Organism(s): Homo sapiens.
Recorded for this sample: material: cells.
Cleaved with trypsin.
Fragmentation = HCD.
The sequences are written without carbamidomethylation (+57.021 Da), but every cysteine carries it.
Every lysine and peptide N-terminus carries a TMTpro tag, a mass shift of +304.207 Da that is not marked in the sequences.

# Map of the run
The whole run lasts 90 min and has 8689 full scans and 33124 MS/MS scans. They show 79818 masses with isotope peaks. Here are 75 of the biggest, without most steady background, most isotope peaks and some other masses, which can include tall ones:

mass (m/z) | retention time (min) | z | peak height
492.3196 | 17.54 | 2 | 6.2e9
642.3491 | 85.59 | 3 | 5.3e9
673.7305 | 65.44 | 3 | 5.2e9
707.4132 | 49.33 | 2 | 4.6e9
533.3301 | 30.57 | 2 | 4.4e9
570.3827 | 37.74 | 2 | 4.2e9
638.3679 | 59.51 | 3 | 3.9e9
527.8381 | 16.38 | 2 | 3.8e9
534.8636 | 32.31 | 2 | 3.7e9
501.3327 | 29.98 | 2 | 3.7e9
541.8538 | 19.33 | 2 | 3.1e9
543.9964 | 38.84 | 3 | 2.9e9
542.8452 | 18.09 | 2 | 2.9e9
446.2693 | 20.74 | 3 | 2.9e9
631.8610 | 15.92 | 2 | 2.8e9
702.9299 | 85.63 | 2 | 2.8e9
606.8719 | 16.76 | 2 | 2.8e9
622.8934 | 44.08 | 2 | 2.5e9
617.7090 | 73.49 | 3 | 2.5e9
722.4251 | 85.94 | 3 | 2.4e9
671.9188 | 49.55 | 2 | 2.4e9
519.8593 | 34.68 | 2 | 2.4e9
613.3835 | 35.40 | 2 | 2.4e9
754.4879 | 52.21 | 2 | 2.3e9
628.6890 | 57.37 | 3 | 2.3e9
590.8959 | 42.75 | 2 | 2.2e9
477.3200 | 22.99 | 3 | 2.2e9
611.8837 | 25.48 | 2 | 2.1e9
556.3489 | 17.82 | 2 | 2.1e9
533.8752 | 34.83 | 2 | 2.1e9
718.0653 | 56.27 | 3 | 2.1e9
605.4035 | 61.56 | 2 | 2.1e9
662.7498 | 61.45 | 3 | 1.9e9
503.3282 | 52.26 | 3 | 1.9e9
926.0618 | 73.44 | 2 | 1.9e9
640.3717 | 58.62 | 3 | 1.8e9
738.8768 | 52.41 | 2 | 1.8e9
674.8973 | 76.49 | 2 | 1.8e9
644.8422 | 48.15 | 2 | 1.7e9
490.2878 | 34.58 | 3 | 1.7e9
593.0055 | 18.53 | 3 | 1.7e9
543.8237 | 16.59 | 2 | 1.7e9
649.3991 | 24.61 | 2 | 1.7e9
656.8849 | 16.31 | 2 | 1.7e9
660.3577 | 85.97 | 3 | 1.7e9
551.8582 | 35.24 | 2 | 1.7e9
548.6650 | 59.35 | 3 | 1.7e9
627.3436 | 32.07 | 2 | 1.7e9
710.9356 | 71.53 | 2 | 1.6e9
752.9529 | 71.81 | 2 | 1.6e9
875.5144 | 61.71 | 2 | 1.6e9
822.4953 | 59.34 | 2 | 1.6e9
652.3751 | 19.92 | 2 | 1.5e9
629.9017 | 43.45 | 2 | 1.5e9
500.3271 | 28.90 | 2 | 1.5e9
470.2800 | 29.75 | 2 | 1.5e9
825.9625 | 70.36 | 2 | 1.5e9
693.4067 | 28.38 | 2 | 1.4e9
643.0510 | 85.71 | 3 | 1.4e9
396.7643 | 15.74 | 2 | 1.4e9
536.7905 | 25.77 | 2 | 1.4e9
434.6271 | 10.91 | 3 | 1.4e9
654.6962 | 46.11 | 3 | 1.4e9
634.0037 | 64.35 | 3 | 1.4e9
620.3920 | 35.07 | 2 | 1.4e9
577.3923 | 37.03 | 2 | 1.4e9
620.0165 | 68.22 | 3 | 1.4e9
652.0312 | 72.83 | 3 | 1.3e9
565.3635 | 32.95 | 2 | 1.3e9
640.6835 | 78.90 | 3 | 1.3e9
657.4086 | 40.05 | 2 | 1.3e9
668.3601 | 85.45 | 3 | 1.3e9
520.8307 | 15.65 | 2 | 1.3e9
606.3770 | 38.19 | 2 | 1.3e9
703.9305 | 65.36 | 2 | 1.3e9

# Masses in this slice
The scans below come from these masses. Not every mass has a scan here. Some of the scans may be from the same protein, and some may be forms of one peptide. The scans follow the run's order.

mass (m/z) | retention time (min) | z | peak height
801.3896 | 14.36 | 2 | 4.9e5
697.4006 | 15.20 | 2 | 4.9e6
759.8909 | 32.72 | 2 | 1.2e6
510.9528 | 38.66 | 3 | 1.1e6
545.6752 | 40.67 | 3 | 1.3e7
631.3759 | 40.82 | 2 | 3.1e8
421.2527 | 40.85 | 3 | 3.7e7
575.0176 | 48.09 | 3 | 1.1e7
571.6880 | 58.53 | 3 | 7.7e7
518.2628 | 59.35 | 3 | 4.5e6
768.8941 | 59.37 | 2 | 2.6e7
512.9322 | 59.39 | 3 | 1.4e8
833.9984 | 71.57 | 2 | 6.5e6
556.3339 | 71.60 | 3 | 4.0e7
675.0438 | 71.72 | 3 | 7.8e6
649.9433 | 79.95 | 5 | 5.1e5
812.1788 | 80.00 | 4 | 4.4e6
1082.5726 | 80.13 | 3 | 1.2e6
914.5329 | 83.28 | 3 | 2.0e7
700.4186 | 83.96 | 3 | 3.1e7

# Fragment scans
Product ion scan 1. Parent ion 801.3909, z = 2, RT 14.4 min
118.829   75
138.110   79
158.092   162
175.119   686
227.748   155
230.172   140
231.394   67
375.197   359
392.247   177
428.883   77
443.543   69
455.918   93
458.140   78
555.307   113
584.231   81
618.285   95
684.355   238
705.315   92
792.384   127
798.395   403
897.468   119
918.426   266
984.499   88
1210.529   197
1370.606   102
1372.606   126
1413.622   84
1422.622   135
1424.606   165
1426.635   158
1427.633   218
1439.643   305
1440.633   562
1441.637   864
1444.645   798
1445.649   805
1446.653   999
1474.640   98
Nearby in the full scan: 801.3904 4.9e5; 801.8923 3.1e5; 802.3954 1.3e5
Shortlist: {"SYENVSNEAER": "99%"}
Protein: Golgin subfamily B member 1 (GOLGB1, Q14789)
Peak annotations:
m/z 158.092: y1-NH3
m/z 175.119: y1
m/z 375.197: y3
m/z 392.247: b1
m/z 555.307: b2
m/z 618.285: y5
m/z 684.355: b3
m/z 705.315: y6
m/z 792.384: p-H2O²⁺
m/z 798.395: b4
m/z 897.468: b5
m/z 918.426: y8
m/z 984.499: b6
m/z 1210.529: y10

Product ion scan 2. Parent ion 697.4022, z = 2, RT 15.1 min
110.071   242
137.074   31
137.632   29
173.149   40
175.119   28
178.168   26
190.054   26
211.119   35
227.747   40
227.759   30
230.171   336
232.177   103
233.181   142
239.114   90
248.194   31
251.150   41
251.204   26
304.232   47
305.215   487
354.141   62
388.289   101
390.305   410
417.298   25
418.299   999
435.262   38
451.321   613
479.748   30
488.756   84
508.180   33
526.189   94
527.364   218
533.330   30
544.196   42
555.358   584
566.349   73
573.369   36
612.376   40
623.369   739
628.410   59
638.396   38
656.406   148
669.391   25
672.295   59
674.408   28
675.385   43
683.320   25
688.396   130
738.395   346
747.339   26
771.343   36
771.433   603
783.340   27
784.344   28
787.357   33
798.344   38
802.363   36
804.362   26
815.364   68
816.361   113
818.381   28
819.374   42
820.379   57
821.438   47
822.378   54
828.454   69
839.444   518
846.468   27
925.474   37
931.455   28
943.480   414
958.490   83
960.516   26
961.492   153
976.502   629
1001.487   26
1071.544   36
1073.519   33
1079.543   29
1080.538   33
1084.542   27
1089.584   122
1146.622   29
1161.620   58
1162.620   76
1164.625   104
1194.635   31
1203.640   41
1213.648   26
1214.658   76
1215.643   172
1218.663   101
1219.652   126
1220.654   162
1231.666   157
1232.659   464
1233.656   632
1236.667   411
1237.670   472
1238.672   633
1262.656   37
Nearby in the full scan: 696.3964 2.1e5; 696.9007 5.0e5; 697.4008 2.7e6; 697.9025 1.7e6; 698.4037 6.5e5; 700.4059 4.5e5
Shortlist: {"LHTDGDK": "99%"}
Protein: Complement component 1 Q subcomponent-binding protein, mitochondrial (C1QBP, Q07021)
Peak annotations:
m/z 110.071: immonium H
m/z 211.119: internal HT-CO
m/z 239.114: internal HT
m/z 305.215: whole tag
m/z 354.141: internal HTD
m/z 390.305: a1
m/z 418.299: b1
m/z 451.321: y1
m/z 479.748: y6-H2O²⁺
m/z 488.756: y6²⁺
m/z 527.364: a2
m/z 555.358: b2
m/z 566.349: y2
m/z 623.369: y3
m/z 628.410: a3
m/z 638.396: b3-H2O
m/z 656.406: b3
m/z 688.396: p-H2O²⁺
m/z 738.395: y4
m/z 771.433: b4
m/z 821.438: y5-H2O
m/z 828.454: b5
m/z 839.444: y5
m/z 925.474: b6-H2O
m/z 943.480: b6
m/z 958.490: y6-H2O
m/z 976.502: y6

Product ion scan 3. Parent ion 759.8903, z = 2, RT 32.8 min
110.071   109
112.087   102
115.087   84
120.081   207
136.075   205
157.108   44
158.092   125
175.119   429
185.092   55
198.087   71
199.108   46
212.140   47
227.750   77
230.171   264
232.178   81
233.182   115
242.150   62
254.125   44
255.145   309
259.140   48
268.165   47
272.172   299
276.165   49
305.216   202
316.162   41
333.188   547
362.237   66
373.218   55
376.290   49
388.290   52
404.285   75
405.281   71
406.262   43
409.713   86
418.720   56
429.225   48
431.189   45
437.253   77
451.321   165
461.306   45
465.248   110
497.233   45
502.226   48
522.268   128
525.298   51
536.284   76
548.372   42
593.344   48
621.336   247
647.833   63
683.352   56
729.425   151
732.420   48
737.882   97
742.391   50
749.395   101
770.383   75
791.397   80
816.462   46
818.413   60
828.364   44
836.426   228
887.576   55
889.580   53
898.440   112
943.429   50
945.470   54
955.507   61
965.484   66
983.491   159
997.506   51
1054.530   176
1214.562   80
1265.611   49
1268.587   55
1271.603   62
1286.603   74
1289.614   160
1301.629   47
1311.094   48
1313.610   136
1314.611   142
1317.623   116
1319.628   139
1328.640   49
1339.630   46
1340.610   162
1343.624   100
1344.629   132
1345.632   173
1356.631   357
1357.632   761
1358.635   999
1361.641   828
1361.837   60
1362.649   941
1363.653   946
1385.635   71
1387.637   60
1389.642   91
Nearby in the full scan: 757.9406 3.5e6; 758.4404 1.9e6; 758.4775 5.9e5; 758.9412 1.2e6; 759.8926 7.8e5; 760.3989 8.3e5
Shortlist: {"CGVQSFYTPR": "99%"}
Protein: Centromere protein V (CENPV, Q7Z7K6)
Peak annotations:
m/z 112.087: immonium R-NH3
m/z 120.081: immonium F
m/z 136.075: immonium Y
m/z 157.108: y1-H2O
m/z 158.092: y1-NH3
m/z 175.119: y1
m/z 255.145: y2-NH3
m/z 272.172: y2
m/z 305.216: whole tag
m/z 373.218: y3
m/z 437.253: a1
m/z 465.248: b1
m/z 522.268: b2
m/z 536.284: y4
m/z 593.344: a3
m/z 621.336: b3
m/z 683.352: y5
m/z 749.395: b4
m/z 770.383: y6
m/z 818.413: b5-H2O
m/z 836.426: b5
m/z 898.440: y7
m/z 965.484: b6-H2O
m/z 983.491: b6
m/z 997.506: y8
m/z 1054.530: y9

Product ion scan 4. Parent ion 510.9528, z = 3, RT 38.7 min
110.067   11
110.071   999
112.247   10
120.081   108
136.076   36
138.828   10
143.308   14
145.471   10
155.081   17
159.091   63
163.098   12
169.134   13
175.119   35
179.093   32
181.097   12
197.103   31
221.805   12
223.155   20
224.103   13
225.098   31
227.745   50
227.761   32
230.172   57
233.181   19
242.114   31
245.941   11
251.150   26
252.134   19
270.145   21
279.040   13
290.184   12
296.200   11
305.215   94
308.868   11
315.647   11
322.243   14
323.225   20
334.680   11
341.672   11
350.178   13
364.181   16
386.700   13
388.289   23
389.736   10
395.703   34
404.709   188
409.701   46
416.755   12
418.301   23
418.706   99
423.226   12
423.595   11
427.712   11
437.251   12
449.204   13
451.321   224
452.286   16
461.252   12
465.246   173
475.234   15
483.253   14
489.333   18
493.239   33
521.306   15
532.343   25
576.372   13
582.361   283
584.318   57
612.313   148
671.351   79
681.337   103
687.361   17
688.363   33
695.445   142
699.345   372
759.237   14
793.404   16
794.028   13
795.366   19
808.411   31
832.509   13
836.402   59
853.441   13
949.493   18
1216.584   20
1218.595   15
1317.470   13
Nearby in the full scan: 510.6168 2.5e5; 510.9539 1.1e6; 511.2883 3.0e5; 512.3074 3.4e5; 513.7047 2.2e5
Shortlist: {"CFSHLMK": "99%"}
Protein: Mannose-6-phosphate isomerase (MPI, P34949) (or a close relative)
Peak annotations:
m/z 110.071: immonium H
m/z 120.081: immonium F
m/z 197.103: internal SH-CO
m/z 223.155: internal HL-CO
m/z 225.098: internal SH
m/z 251.150: internal HL
m/z 305.215: whole tag
m/z 409.701: b4-H2O²⁺
m/z 416.755: y4²⁺
m/z 418.706: b4²⁺
m/z 437.251: a1
m/z 451.321: y1
m/z 465.246: b1
m/z 582.361: y2
m/z 584.318: a2
m/z 612.313: b2
m/z 671.351: a3
m/z 681.337: b3-H2O
m/z 695.445: y3
m/z 699.345: b3
m/z 808.411: a4
m/z 832.509: y4
m/z 836.402: b4
m/z 949.493: b5

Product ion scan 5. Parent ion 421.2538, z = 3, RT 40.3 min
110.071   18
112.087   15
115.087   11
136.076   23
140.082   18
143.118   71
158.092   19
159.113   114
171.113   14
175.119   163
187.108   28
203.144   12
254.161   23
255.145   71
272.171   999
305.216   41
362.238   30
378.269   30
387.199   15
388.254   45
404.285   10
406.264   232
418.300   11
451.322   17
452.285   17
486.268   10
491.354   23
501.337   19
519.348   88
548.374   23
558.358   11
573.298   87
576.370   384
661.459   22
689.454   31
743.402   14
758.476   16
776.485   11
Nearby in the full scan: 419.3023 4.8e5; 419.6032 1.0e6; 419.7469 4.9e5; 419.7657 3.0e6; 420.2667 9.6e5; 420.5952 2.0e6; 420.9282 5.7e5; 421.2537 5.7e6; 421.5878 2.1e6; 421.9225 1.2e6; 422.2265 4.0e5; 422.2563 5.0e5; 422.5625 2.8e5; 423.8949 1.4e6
Shortlist: {"TIGISVDPR": "99%"}
Protein: Large ribosomal subunit protein eL13 (RPL13, P26373)
Peak annotations:
m/z 112.087: immonium R-NH3
m/z 143.118: internal IG-CO
m/z 158.092: y1-NH3
m/z 159.113: internal SV-CO
m/z 171.113: internal IG
m/z 175.119: y1
m/z 187.108: internal SV
m/z 254.161: y2-H2O
m/z 255.145: y2-NH3
m/z 272.171: y2
m/z 305.216: whole tag
m/z 378.269: a1
m/z 387.199: y3
m/z 406.264: b1
m/z 486.268: y4
m/z 491.354: a2
m/z 501.337: b2-H2O
m/z 519.348: b2
m/z 548.374: a3
m/z 558.358: b3-H2O
m/z 573.298: y5
m/z 576.370: b3
m/z 661.459: a4
m/z 689.454: b4
m/z 743.402: y7
m/z 758.476: b5-H2O
m/z 776.485: b5

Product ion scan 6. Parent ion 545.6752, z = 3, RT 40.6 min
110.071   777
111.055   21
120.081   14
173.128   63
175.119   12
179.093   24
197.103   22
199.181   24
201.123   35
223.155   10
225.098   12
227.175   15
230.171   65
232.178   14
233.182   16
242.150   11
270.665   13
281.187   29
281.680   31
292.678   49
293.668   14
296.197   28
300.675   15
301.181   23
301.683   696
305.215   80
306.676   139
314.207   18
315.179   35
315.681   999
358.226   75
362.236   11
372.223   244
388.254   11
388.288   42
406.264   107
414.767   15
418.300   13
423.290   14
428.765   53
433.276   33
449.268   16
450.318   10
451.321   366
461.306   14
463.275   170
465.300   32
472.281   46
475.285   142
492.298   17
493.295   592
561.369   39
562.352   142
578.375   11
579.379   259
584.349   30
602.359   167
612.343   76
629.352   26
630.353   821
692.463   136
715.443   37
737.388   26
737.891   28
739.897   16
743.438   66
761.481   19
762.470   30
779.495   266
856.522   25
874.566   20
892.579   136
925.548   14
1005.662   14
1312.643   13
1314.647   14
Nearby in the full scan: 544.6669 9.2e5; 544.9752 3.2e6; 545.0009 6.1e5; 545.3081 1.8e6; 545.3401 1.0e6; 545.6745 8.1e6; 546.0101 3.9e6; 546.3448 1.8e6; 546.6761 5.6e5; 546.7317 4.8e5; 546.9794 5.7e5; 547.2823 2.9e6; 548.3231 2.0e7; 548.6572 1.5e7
Shortlist: {"TSHILSLQK": "99%"}
Protein: Golgin subfamily B member 1 (GOLGB1, Q14789)
Peak annotations:
m/z 110.071: immonium H
m/z 173.128: internal LS-CO
m/z 197.103: internal SH-CO
m/z 199.181: internal IL-CO
m/z 201.123: internal LS
m/z 225.098: internal SH
m/z 227.175: internal IL
m/z 242.150: internal LQ
m/z 281.680: y2-NH3²⁺
m/z 296.197: internal ILS-H2O
m/z 305.215: whole tag
m/z 306.676: b3-H2O²⁺
m/z 314.207: internal ILS
m/z 315.681: b3²⁺
m/z 372.223: b4²⁺
m/z 406.264: b1
m/z 428.765: b5²⁺
m/z 451.321: y1
m/z 463.275: b6-H2O²⁺
m/z 465.300: a2
m/z 472.281: b6²⁺
m/z 475.285: b2-H2O
m/z 493.295: b2
m/z 561.369: y2-H2O
m/z 562.352: y2-NH3
m/z 579.379: y2
m/z 602.359: a3
m/z 612.343: b3-H2O
m/z 630.353: b3
m/z 692.463: y3
m/z 715.443: a4
m/z 743.438: b4
m/z 761.481: y4-H2O
m/z 762.470: y4-NH3
m/z 779.495: y4
m/z 856.522: b5
m/z 874.566: y5-H2O
m/z 892.579: y5
m/z 925.548: b6-H2O
m/z 1005.662: y6

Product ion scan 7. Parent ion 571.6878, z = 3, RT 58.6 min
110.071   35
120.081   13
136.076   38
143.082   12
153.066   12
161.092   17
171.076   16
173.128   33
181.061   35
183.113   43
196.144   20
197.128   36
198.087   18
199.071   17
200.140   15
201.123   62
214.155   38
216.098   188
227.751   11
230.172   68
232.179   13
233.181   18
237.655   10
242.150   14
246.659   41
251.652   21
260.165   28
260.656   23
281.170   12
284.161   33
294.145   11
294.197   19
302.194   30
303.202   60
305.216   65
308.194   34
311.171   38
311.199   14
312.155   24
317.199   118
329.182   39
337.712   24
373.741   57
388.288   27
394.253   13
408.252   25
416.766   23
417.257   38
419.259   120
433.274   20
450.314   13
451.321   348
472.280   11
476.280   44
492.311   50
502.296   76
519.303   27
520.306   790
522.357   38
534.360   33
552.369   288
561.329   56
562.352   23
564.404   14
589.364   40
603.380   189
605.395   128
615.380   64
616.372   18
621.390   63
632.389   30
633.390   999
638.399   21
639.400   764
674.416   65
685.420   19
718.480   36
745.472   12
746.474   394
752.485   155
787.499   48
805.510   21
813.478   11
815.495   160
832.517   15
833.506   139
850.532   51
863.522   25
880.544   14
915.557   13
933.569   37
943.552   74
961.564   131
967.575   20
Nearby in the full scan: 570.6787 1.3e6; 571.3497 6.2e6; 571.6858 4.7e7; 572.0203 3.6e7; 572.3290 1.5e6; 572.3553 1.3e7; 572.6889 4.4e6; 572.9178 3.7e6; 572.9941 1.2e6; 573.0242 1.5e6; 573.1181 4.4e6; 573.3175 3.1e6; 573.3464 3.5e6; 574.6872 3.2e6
Shortlist: {"NTLLSQISTK": "99%"}
Protein: Golgin subfamily B member 1 (GOLGB1, Q14789)
Peak annotations:
m/z 173.128: internal LS-CO
m/z 183.113: internal LS-H2O
m/z 198.087: internal SQ-H2O
m/z 201.123: internal LS
m/z 214.155: internal QI-CO
m/z 216.098: internal SQ
m/z 242.150: internal QI
m/z 305.216: whole tag
m/z 311.171: internal LSQ-H2O
m/z 311.199: y3-H2O²⁺
m/z 329.182: internal LSQ
m/z 419.259: b1
m/z 451.321: y1
m/z 492.311: a2
m/z 502.296: b2-H2O
m/z 520.306: b2
m/z 534.360: y2-H2O
m/z 552.369: y2
m/z 605.395: a3
m/z 615.380: b3-H2O
m/z 621.390: y3-H2O
m/z 633.390: b3
m/z 639.400: y3
m/z 718.480: a4
m/z 746.474: b4
m/z 752.485: y4
m/z 805.510: a5
m/z 815.495: b5-H2O
m/z 833.506: b5
m/z 863.522: y5-NH3
m/z 880.544: y5
m/z 933.569: a6
m/z 943.552: b6-H2O
m/z 961.564: b6
m/z 967.575: y6

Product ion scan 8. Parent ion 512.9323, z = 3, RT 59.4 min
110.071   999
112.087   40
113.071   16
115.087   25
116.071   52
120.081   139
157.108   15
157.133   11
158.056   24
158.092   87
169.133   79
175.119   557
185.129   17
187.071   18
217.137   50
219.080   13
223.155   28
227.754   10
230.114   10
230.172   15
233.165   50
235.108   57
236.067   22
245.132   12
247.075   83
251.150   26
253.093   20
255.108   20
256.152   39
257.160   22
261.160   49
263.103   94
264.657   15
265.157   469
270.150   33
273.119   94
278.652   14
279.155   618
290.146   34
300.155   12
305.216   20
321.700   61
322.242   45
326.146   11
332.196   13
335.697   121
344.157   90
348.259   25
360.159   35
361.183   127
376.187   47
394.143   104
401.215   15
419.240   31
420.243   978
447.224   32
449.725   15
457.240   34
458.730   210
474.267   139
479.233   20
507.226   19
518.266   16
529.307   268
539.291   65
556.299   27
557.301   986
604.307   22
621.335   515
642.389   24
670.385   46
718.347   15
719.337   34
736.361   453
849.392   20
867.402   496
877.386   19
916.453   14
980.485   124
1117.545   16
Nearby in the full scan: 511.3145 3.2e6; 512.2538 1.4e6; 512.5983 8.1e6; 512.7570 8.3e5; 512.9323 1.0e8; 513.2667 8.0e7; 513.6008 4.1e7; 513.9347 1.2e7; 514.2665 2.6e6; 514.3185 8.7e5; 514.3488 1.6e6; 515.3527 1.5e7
Shortlist: {"DHLMDFLADR": "99%"}
Protein: Complement component 1 Q subcomponent-binding protein, mitochondrial (C1QBP, Q07021)
Peak annotations:
m/z 110.071: immonium H
m/z 112.087: immonium R-NH3
m/z 120.081: immonium F
m/z 157.108: y1-H2O
m/z 157.133: internal LA-CO
m/z 158.092: y1-NH3
m/z 175.119: y1
m/z 185.129: internal LA
m/z 187.071: internal AD
m/z 217.137: internal LM-CO
m/z 219.080: internal MD-CO
m/z 223.155: internal HL-CO
m/z 233.165: internal FL-CO
m/z 235.108: internal DF-CO
m/z 245.132: internal LM
m/z 247.075: internal MD
m/z 251.150: internal HL
m/z 261.160: internal FL
m/z 263.103: internal DF
m/z 270.150: b2-H2O²⁺
m/z 273.119: y2-NH3
m/z 279.155: b2²⁺
m/z 290.146: y2
m/z 300.155: internal LAD
m/z 305.216: whole tag
m/z 332.196: internal FLA
m/z 335.697: b3²⁺
m/z 344.157: y3-NH3
m/z 360.159: internal LMD
m/z 361.183: y3
m/z 376.187: internal DFL
m/z 394.143: internal MDF
m/z 401.215: b4²⁺
m/z 420.243: b1
m/z 447.224: internal DFLA
m/z 449.725: b5-H2O²⁺
m/z 457.240: y4-NH3
m/z 458.730: b5²⁺
m/z 474.267: y4
m/z 507.226: internal LMDF
m/z 529.307: a2
m/z 539.291: b2-H2O
m/z 557.301: b2
m/z 604.307: y5-NH3
m/z 621.335: y5
m/z 642.389: a3
m/z 670.385: b3
m/z 718.347: y6-H2O
m/z 719.337: y6-NH3
m/z 736.361: y6
m/z 849.392: y7-H2O
m/z 867.402: y7
m/z 916.453: b5
m/z 980.485: y8
m/z 1117.545: y9

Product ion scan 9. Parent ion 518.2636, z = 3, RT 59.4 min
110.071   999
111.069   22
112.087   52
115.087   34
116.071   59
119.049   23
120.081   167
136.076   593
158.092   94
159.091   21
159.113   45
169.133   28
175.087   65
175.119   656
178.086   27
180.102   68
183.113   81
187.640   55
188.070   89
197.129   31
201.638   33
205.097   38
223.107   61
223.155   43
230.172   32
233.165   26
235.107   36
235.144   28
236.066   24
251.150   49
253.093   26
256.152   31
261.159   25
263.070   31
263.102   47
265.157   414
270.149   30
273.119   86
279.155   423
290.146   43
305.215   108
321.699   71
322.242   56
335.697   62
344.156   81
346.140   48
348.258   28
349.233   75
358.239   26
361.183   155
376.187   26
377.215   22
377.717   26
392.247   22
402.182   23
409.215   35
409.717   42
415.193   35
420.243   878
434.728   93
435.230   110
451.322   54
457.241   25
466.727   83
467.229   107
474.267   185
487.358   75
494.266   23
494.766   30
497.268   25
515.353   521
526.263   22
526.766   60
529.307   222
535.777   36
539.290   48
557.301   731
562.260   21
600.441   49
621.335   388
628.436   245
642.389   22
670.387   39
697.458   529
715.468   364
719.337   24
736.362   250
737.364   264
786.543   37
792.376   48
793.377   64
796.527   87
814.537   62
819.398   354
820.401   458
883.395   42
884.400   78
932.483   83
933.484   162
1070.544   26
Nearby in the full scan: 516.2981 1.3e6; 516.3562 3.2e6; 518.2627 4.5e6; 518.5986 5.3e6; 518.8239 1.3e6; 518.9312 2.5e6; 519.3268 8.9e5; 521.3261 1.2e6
Against scan 8, this peptide measures about 15.99 Da heavier. The peaks in common include that scan's b3, b3²⁺, y1, y2, y3, y4, y5 and y6. Shifted by that mass, divided by the ion's charge: scan 8's b4²⁺ to 409.215, b5²⁺ to 466.727, y7 to 883.395.
Shortlist: {"DHLM[+15.9949]DFLADR": "99%"}
Protein: Complement component 1 Q subcomponent-binding protein, mitochondrial (C1QBP, Q07021)
Peak annotations:
m/z 110.071: immonium H
m/z 112.087: immonium R-NH3
m/z 120.081: immonium F
m/z 158.092: y1-NH3
m/z 175.119: y1
m/z 223.155: internal HL-CO
m/z 233.165: internal FL-CO
m/z 235.107: internal DF-CO
m/z 251.150: internal HL
m/z 261.159: internal FL
m/z 263.070: internal M[+15.9949]D
m/z 263.102: internal DF
m/z 270.149: b2-H2O²⁺
m/z 273.119: y2-NH3
m/z 279.155: b2²⁺
m/z 290.146: y2
m/z 305.215: whole tag
m/z 335.697: b3²⁺
m/z 344.156: y3-NH3
m/z 361.183: y3
m/z 376.187: internal DFL
m/z 392.247: a1
m/z 409.215: b4²⁺
m/z 420.243: b1
m/z 457.241: y4-NH3
m/z 466.727: b5²⁺
m/z 474.267: y4
m/z 529.307: a2
m/z 539.290: b2-H2O
m/z 557.301: b2
m/z 621.335: y5
m/z 642.389: a3
m/z 670.387: b3
m/z 719.337: y6-NH3
m/z 736.362: y6
m/z 819.398: y7-CH4SO
m/z 883.395: y7
m/z 932.483: y8-CH4SO

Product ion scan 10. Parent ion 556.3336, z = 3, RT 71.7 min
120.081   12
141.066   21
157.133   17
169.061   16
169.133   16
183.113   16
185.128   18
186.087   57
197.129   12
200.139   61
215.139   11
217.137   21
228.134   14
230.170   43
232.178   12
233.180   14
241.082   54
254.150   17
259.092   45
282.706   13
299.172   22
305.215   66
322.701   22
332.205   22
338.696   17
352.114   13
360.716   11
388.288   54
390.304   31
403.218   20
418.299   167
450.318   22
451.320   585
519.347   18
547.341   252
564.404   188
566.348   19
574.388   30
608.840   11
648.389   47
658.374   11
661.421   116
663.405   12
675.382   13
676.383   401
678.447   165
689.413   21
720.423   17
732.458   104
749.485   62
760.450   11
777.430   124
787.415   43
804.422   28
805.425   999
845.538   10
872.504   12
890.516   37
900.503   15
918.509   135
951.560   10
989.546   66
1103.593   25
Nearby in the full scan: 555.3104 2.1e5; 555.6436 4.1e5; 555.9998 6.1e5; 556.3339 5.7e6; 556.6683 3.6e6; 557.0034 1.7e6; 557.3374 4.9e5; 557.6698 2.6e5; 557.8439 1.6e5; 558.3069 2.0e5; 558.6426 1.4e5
Shortlist: {"LEEELANLK": "99%"}
Protein: Golgin subfamily B member 1 (GOLGB1, Q14789)
Peak annotations:
m/z 157.133: internal LA-CO
m/z 185.128: internal LA
m/z 186.087: internal AN
m/z 200.139: internal NL-CO
m/z 228.134: internal NL
m/z 241.082: internal EE-H2O
m/z 259.092: internal EE
m/z 282.706: y2²⁺
m/z 299.172: internal LAN
m/z 305.215: whole tag
m/z 390.304: a1
m/z 418.299: b1
m/z 451.320: y1
m/z 519.347: a2
m/z 547.341: b2
m/z 564.404: y2
m/z 648.389: a3
m/z 658.374: b3-H2O
m/z 661.421: y3-NH3
m/z 676.383: b3
m/z 678.447: y3
m/z 732.458: y4-NH3
m/z 749.485: y4
m/z 777.430: a4
m/z 787.415: b4-H2O
m/z 805.425: b4
m/z 845.538: y5-NH3
m/z 890.516: a5
m/z 900.503: b5-H2O
m/z 918.509: b5
m/z 989.546: b6
m/z 1103.593: b7

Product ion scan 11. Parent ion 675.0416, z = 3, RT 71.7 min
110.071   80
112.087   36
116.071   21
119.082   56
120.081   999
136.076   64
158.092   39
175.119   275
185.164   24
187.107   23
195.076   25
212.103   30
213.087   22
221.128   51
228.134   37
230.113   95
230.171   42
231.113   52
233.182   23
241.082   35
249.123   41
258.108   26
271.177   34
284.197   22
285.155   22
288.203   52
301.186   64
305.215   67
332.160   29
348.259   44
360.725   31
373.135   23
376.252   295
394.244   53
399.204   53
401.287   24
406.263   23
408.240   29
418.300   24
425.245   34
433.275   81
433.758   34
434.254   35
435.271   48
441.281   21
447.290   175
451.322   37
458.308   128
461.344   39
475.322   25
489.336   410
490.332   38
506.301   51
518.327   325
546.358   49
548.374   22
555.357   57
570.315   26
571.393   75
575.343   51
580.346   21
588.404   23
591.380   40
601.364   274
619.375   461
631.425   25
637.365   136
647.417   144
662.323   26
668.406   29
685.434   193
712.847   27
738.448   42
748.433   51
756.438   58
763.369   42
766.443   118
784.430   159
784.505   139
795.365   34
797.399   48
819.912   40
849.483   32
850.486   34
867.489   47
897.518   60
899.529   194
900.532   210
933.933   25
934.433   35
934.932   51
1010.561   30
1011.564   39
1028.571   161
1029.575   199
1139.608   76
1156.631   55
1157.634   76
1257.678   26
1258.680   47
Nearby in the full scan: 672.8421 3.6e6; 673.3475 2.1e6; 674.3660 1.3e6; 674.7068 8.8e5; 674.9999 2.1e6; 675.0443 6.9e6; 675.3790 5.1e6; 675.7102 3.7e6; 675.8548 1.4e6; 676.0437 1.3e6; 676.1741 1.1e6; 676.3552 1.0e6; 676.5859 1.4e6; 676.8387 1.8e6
Shortlist: {"AAATFTQEDVNLGLIR": "99%"}
Protein: Extracellular matrix organizing protein FRAS1 (FRAS1, Q86XX4)
Peak annotations:
m/z 112.087: immonium R-NH3
m/z 120.081: immonium F
m/z 158.092: y1-NH3
m/z 175.119: y1
m/z 212.103: internal TQ-H2O
m/z 221.128: internal TF-CO
m/z 228.134: internal NL
m/z 230.113: internal TQ
m/z 231.113: internal TF-H2O
m/z 249.123: internal TF
m/z 258.108: internal QE
m/z 271.177: y2-NH3
m/z 284.197: internal LGL
m/z 285.155: internal NLG
m/z 288.203: y2
m/z 305.215: whole tag
m/z 348.259: a1
m/z 373.135: internal QED
m/z 376.252: b1
m/z 401.287: y3
m/z 441.281: y4-NH3
m/z 447.290: b2
m/z 458.308: y4
m/z 490.332: a3
m/z 518.327: b3
m/z 571.393: y5
m/z 591.380: a4
m/z 601.364: b4-H2O
m/z 619.375: b4
m/z 668.406: y6-NH3
m/z 685.434: y6
m/z 738.448: a5
m/z 748.433: b5-H2O
m/z 766.443: b5
m/z 784.505: y7
m/z 849.483: b6-H2O
m/z 850.486: b6-H2O 13C
m/z 867.489: b6
m/z 899.529: y8
m/z 900.532: y8 13C
m/z 1010.561: y9-H2O
m/z 1028.571: y9
m/z 1029.575: y9 13C
m/z 1139.608: y10-NH3
m/z 1156.631: y10
m/z 1157.634: y10 13C
m/z 1257.678: y11

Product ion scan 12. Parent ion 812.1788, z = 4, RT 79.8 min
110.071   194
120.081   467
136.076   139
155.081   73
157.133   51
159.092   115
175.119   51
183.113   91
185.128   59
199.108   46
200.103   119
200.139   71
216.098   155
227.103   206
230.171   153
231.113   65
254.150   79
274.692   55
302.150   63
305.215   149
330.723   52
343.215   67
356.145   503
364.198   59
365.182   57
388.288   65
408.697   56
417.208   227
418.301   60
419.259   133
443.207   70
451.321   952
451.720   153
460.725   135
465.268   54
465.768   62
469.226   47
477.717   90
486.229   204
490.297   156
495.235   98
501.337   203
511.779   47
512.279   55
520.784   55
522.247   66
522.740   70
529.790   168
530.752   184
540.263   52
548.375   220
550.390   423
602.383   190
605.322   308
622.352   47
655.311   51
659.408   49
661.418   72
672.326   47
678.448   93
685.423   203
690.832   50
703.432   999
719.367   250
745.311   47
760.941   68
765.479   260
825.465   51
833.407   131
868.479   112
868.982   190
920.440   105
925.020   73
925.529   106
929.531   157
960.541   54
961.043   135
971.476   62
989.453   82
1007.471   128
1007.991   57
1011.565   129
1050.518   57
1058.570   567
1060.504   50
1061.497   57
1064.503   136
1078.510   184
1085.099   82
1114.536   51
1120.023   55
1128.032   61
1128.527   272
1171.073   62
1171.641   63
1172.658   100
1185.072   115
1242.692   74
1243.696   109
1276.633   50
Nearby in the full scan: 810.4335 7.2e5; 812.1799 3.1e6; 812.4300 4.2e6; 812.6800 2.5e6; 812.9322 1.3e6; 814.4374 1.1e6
Shortlist: {"NADNNSSAFTALSEERDQLLSQVK": "99%"}
Protein: Golgin subfamily B member 1 (GOLGB1, Q14789)
Peak annotations:
m/z 120.081: immonium F
m/z 305.215: whole tag
m/z 419.259: b1
m/z 451.321: y1
m/z 490.297: b2
m/z 550.390: y2
m/z 605.322: b3
m/z 661.418: y3-NH3
m/z 678.448: y3
m/z 719.367: b4
m/z 765.479: y4
m/z 833.407: b5
m/z 868.479: y12²⁺
m/z 868.982: y12²⁺ 13C
m/z 920.440: b6
m/z 925.020: y13²⁺
m/z 925.529: y13²⁺ 13C
m/z 960.541: y14²⁺
m/z 989.453: b7-H2O
m/z 1007.471: b7
m/z 1050.518: a8
m/z 1060.504: b8-H2O
m/z 1078.510: b8
m/z 1128.032: b18²⁺

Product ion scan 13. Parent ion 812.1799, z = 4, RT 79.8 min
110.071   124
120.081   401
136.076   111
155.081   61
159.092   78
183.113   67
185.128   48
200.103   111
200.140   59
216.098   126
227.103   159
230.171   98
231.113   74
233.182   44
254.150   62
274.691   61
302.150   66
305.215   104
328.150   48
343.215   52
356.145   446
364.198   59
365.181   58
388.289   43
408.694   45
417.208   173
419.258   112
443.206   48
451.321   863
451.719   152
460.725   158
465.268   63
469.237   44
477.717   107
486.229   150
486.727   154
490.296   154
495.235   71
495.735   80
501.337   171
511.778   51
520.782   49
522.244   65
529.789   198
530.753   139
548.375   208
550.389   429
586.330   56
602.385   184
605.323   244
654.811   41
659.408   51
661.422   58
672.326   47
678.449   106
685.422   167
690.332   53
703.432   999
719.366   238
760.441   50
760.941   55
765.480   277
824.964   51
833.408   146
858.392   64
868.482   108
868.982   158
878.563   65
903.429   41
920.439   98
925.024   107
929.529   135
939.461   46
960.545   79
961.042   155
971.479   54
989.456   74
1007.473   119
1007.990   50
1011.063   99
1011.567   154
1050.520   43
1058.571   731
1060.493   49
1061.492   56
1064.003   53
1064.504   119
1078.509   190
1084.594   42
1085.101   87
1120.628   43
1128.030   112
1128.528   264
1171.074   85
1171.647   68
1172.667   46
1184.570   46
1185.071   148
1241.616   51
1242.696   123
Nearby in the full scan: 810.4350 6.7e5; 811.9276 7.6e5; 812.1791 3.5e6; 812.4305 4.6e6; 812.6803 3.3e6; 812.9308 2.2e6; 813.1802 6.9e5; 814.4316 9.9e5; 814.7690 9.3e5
Same precursor as scan 12 and at about the same time. Shared peaks include that scan's b18²⁺, y1, y2, y3, y4, y12²⁺, y13²⁺ and y14²⁺.
Shortlist: {"NADNNSSAFTALSEERDQLLSQVK": "99%"}
Protein: Golgin subfamily B member 1 (GOLGB1, Q14789)
Peak annotations:
m/z 120.081: immonium F
m/z 305.215: whole tag
m/z 419.258: b1
m/z 451.321: y1
m/z 490.296: b2
m/z 550.389: y2
m/z 605.323: b3
m/z 661.422: y3-NH3
m/z 678.449: y3
m/z 719.366: b4
m/z 760.441: y10²⁺
m/z 760.941: y10²⁺ 13C
m/z 765.480: y4
m/z 824.964: y11²⁺
m/z 833.408: b5
m/z 868.482: y12²⁺
m/z 868.982: y12²⁺ 13C
m/z 878.563: y5
m/z 920.439: b6
m/z 925.024: y13²⁺
m/z 960.545: y14²⁺
m/z 961.042: y14²⁺ 13C
m/z 989.456: b7-H2O
m/z 1007.473: b7
m/z 1011.063: y15²⁺
m/z 1011.567: y15²⁺ 13C
m/z 1050.520: a8
m/z 1060.493: b8-H2O
m/z 1061.492: b8-NH3
m/z 1064.003: b17²⁺
m/z 1064.504: b17²⁺ 13C
m/z 1078.509: b8
m/z 1084.594: y16²⁺
m/z 1085.101: y16²⁺ 13C
m/z 1128.030: b18²⁺
m/z 1128.528: b18²⁺ 13C
m/z 1184.570: b19²⁺

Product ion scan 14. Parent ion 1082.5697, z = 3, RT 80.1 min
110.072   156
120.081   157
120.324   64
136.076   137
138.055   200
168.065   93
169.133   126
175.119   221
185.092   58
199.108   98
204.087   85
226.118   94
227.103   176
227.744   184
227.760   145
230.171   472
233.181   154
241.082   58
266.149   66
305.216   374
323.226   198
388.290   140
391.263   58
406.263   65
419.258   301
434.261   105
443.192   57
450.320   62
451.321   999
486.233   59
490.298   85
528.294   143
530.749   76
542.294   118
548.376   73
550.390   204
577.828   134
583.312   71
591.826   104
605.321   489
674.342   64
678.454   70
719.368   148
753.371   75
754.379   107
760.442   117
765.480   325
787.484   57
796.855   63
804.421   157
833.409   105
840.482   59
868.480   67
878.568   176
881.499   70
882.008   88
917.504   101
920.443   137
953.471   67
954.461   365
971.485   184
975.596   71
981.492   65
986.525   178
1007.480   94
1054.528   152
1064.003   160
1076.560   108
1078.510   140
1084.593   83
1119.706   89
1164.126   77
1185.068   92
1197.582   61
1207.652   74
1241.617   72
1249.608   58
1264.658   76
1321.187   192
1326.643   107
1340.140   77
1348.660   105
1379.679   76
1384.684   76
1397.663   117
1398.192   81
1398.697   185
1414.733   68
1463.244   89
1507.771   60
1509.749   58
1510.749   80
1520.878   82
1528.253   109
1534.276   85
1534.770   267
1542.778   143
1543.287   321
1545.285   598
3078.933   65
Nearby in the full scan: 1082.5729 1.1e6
The same neutral mass as scan 12, in a different charge state and at about the same time. Recurring here: that scan's b6, b7, b8, y1, y2, y3, y4 and y12²⁺.
Shortlist: {"NADNNSSAFTALSEERDQLLSQVK": "99%"}
Protein: Golgin subfamily B member 1 (GOLGB1, Q14789)
Peak annotations:
m/z 120.081: immonium F
m/z 305.216: whole tag
m/z 391.263: a1
m/z 419.258: b1
m/z 451.321: y1
m/z 490.298: b2
m/z 550.390: y2
m/z 605.321: b3
m/z 678.454: y3
m/z 719.368: b4
m/z 760.442: y10²⁺
m/z 765.480: y4
m/z 833.409: b5
m/z 868.480: y12²⁺
m/z 878.568: y5
m/z 920.443: b6
m/z 1007.480: b7
m/z 1064.003: b17²⁺
m/z 1076.560: p-H2O³⁺
m/z 1078.510: b8
m/z 1084.593: y16²⁺
m/z 1119.706: y7
m/z 1321.187: y21²⁺
m/z 1326.643: b10
m/z 1340.140: b22-NH3²⁺
m/z 1348.660: b22²⁺
m/z 1397.663: b11
m/z 1398.192: b23²⁺
m/z 1398.697: b23²⁺ 13C
m/z 1510.749: b12

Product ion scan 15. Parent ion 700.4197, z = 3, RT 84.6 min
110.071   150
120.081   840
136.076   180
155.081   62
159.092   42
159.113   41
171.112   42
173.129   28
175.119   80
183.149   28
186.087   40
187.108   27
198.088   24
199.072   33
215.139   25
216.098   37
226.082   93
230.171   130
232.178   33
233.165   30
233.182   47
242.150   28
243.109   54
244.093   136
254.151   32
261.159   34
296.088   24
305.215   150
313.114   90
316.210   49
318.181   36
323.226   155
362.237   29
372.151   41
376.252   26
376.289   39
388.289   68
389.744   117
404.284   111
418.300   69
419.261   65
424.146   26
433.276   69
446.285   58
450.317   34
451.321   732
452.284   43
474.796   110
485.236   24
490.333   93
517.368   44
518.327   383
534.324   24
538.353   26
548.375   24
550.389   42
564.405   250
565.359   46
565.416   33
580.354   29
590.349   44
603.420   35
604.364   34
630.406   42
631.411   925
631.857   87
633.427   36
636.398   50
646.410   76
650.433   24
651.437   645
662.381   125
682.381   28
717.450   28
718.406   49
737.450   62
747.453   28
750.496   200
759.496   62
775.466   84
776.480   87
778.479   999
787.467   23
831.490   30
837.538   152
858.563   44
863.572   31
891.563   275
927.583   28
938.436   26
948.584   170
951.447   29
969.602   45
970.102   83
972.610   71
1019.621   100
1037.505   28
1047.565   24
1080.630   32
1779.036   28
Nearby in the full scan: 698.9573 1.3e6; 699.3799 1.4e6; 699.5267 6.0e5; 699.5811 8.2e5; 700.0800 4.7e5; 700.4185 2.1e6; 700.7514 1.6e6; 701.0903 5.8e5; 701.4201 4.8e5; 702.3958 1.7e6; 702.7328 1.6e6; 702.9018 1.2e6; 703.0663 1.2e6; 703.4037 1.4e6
Shortlist: {"GGVLFIGANESVSLK": "99%"}
Protein: Mannose-6-phosphate isomerase (MPI, P34949)
Peak annotations:
m/z 120.081: immonium F
m/z 159.113: internal SV-CO
m/z 171.112: internal IG
m/z 186.087: internal AN
m/z 187.108: internal SV
m/z 216.098: internal NE-CO
m/z 226.082: internal NE-H2O
m/z 233.165: internal LF-CO
m/z 242.150: internal IGA
m/z 243.109: internal GAN
m/z 244.093: internal NE
m/z 261.159: internal LF
m/z 305.215: whole tag
m/z 318.181: internal FIG
m/z 362.237: b1
m/z 372.151: internal GANE
m/z 419.261: b2
m/z 451.321: y1
m/z 490.333: a3
m/z 518.327: b3
m/z 564.405: y2
m/z 603.420: a4
m/z 631.411: b4
m/z 633.427: y3-H2O
m/z 651.437: y3
m/z 778.479: b5
m/z 837.538: y5
m/z 863.572: a6
m/z 891.563: b6
m/z 948.584: b7
m/z 1019.621: b8
m/z 1080.630: y7

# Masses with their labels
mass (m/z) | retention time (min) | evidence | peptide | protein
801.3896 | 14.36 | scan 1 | SYENVSNEAER | GOLGB1
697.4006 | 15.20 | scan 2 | LHTDGDK | C1QBP
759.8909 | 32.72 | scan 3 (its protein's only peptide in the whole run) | CGVQSFYTPR | CENPV (rests on one peptide)
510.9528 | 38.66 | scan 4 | CFSHLMK | MPI (or a close relative)
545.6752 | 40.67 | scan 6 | TSHILSLQK | GOLGB1
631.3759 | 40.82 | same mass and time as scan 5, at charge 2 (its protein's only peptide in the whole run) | TIGISVDPR | RPL13 (rests on one peptide)
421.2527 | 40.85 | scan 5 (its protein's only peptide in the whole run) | TIGISVDPR | RPL13 (rests on one peptide)
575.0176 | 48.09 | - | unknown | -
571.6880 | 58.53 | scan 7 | NTLLSQISTK | GOLGB1
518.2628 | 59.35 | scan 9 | DHLM[+15.9949]DFLADR | C1QBP
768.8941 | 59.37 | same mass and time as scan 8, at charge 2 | DHLMDFLADR | C1QBP
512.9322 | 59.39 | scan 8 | DHLMDFLADR | C1QBP
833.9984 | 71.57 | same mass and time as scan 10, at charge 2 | LEEELANLK | GOLGB1
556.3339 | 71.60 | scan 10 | LEEELANLK | GOLGB1
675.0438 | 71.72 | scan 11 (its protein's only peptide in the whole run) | AAATFTQEDVNLGLIR | FRAS1 (rests on one peptide)
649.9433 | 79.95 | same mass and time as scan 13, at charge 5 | NADNNSSAFTALSEERDQLLSQVK | GOLGB1
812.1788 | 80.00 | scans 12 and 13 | NADNNSSAFTALSEERDQLLSQVK | GOLGB1
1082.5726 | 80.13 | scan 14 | NADNNSSAFTALSEERDQLLSQVK | GOLGB1
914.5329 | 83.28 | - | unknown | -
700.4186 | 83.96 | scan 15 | GGVLFIGANESVSLK | MPI

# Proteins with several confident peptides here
- Scans 1, 6, 7, 10, 12, 13 and 14: 5 peptides of Golgin subfamily B member 1 (GOLGB1, Q14789). These scans cover residues 378-386, 731-754, 1012-1020, 1621-1631 and 1871-1880 of its 3259 residues.
- Scans 2, 8 and 9: 2 peptides of Complement component 1 Q subcomponent-binding protein, mitochondrial (C1QBP, Q07021). These scans cover residues 74-80 and 237-246 of its 282 residues.
- Scans 4 and 15: 2 peptides of Mannose-6-phosphate isomerase (MPI, P34949). These scans cover residues 197-203 and 393-407 of its 423 residues. 1 of the peptides could also come from a close relative.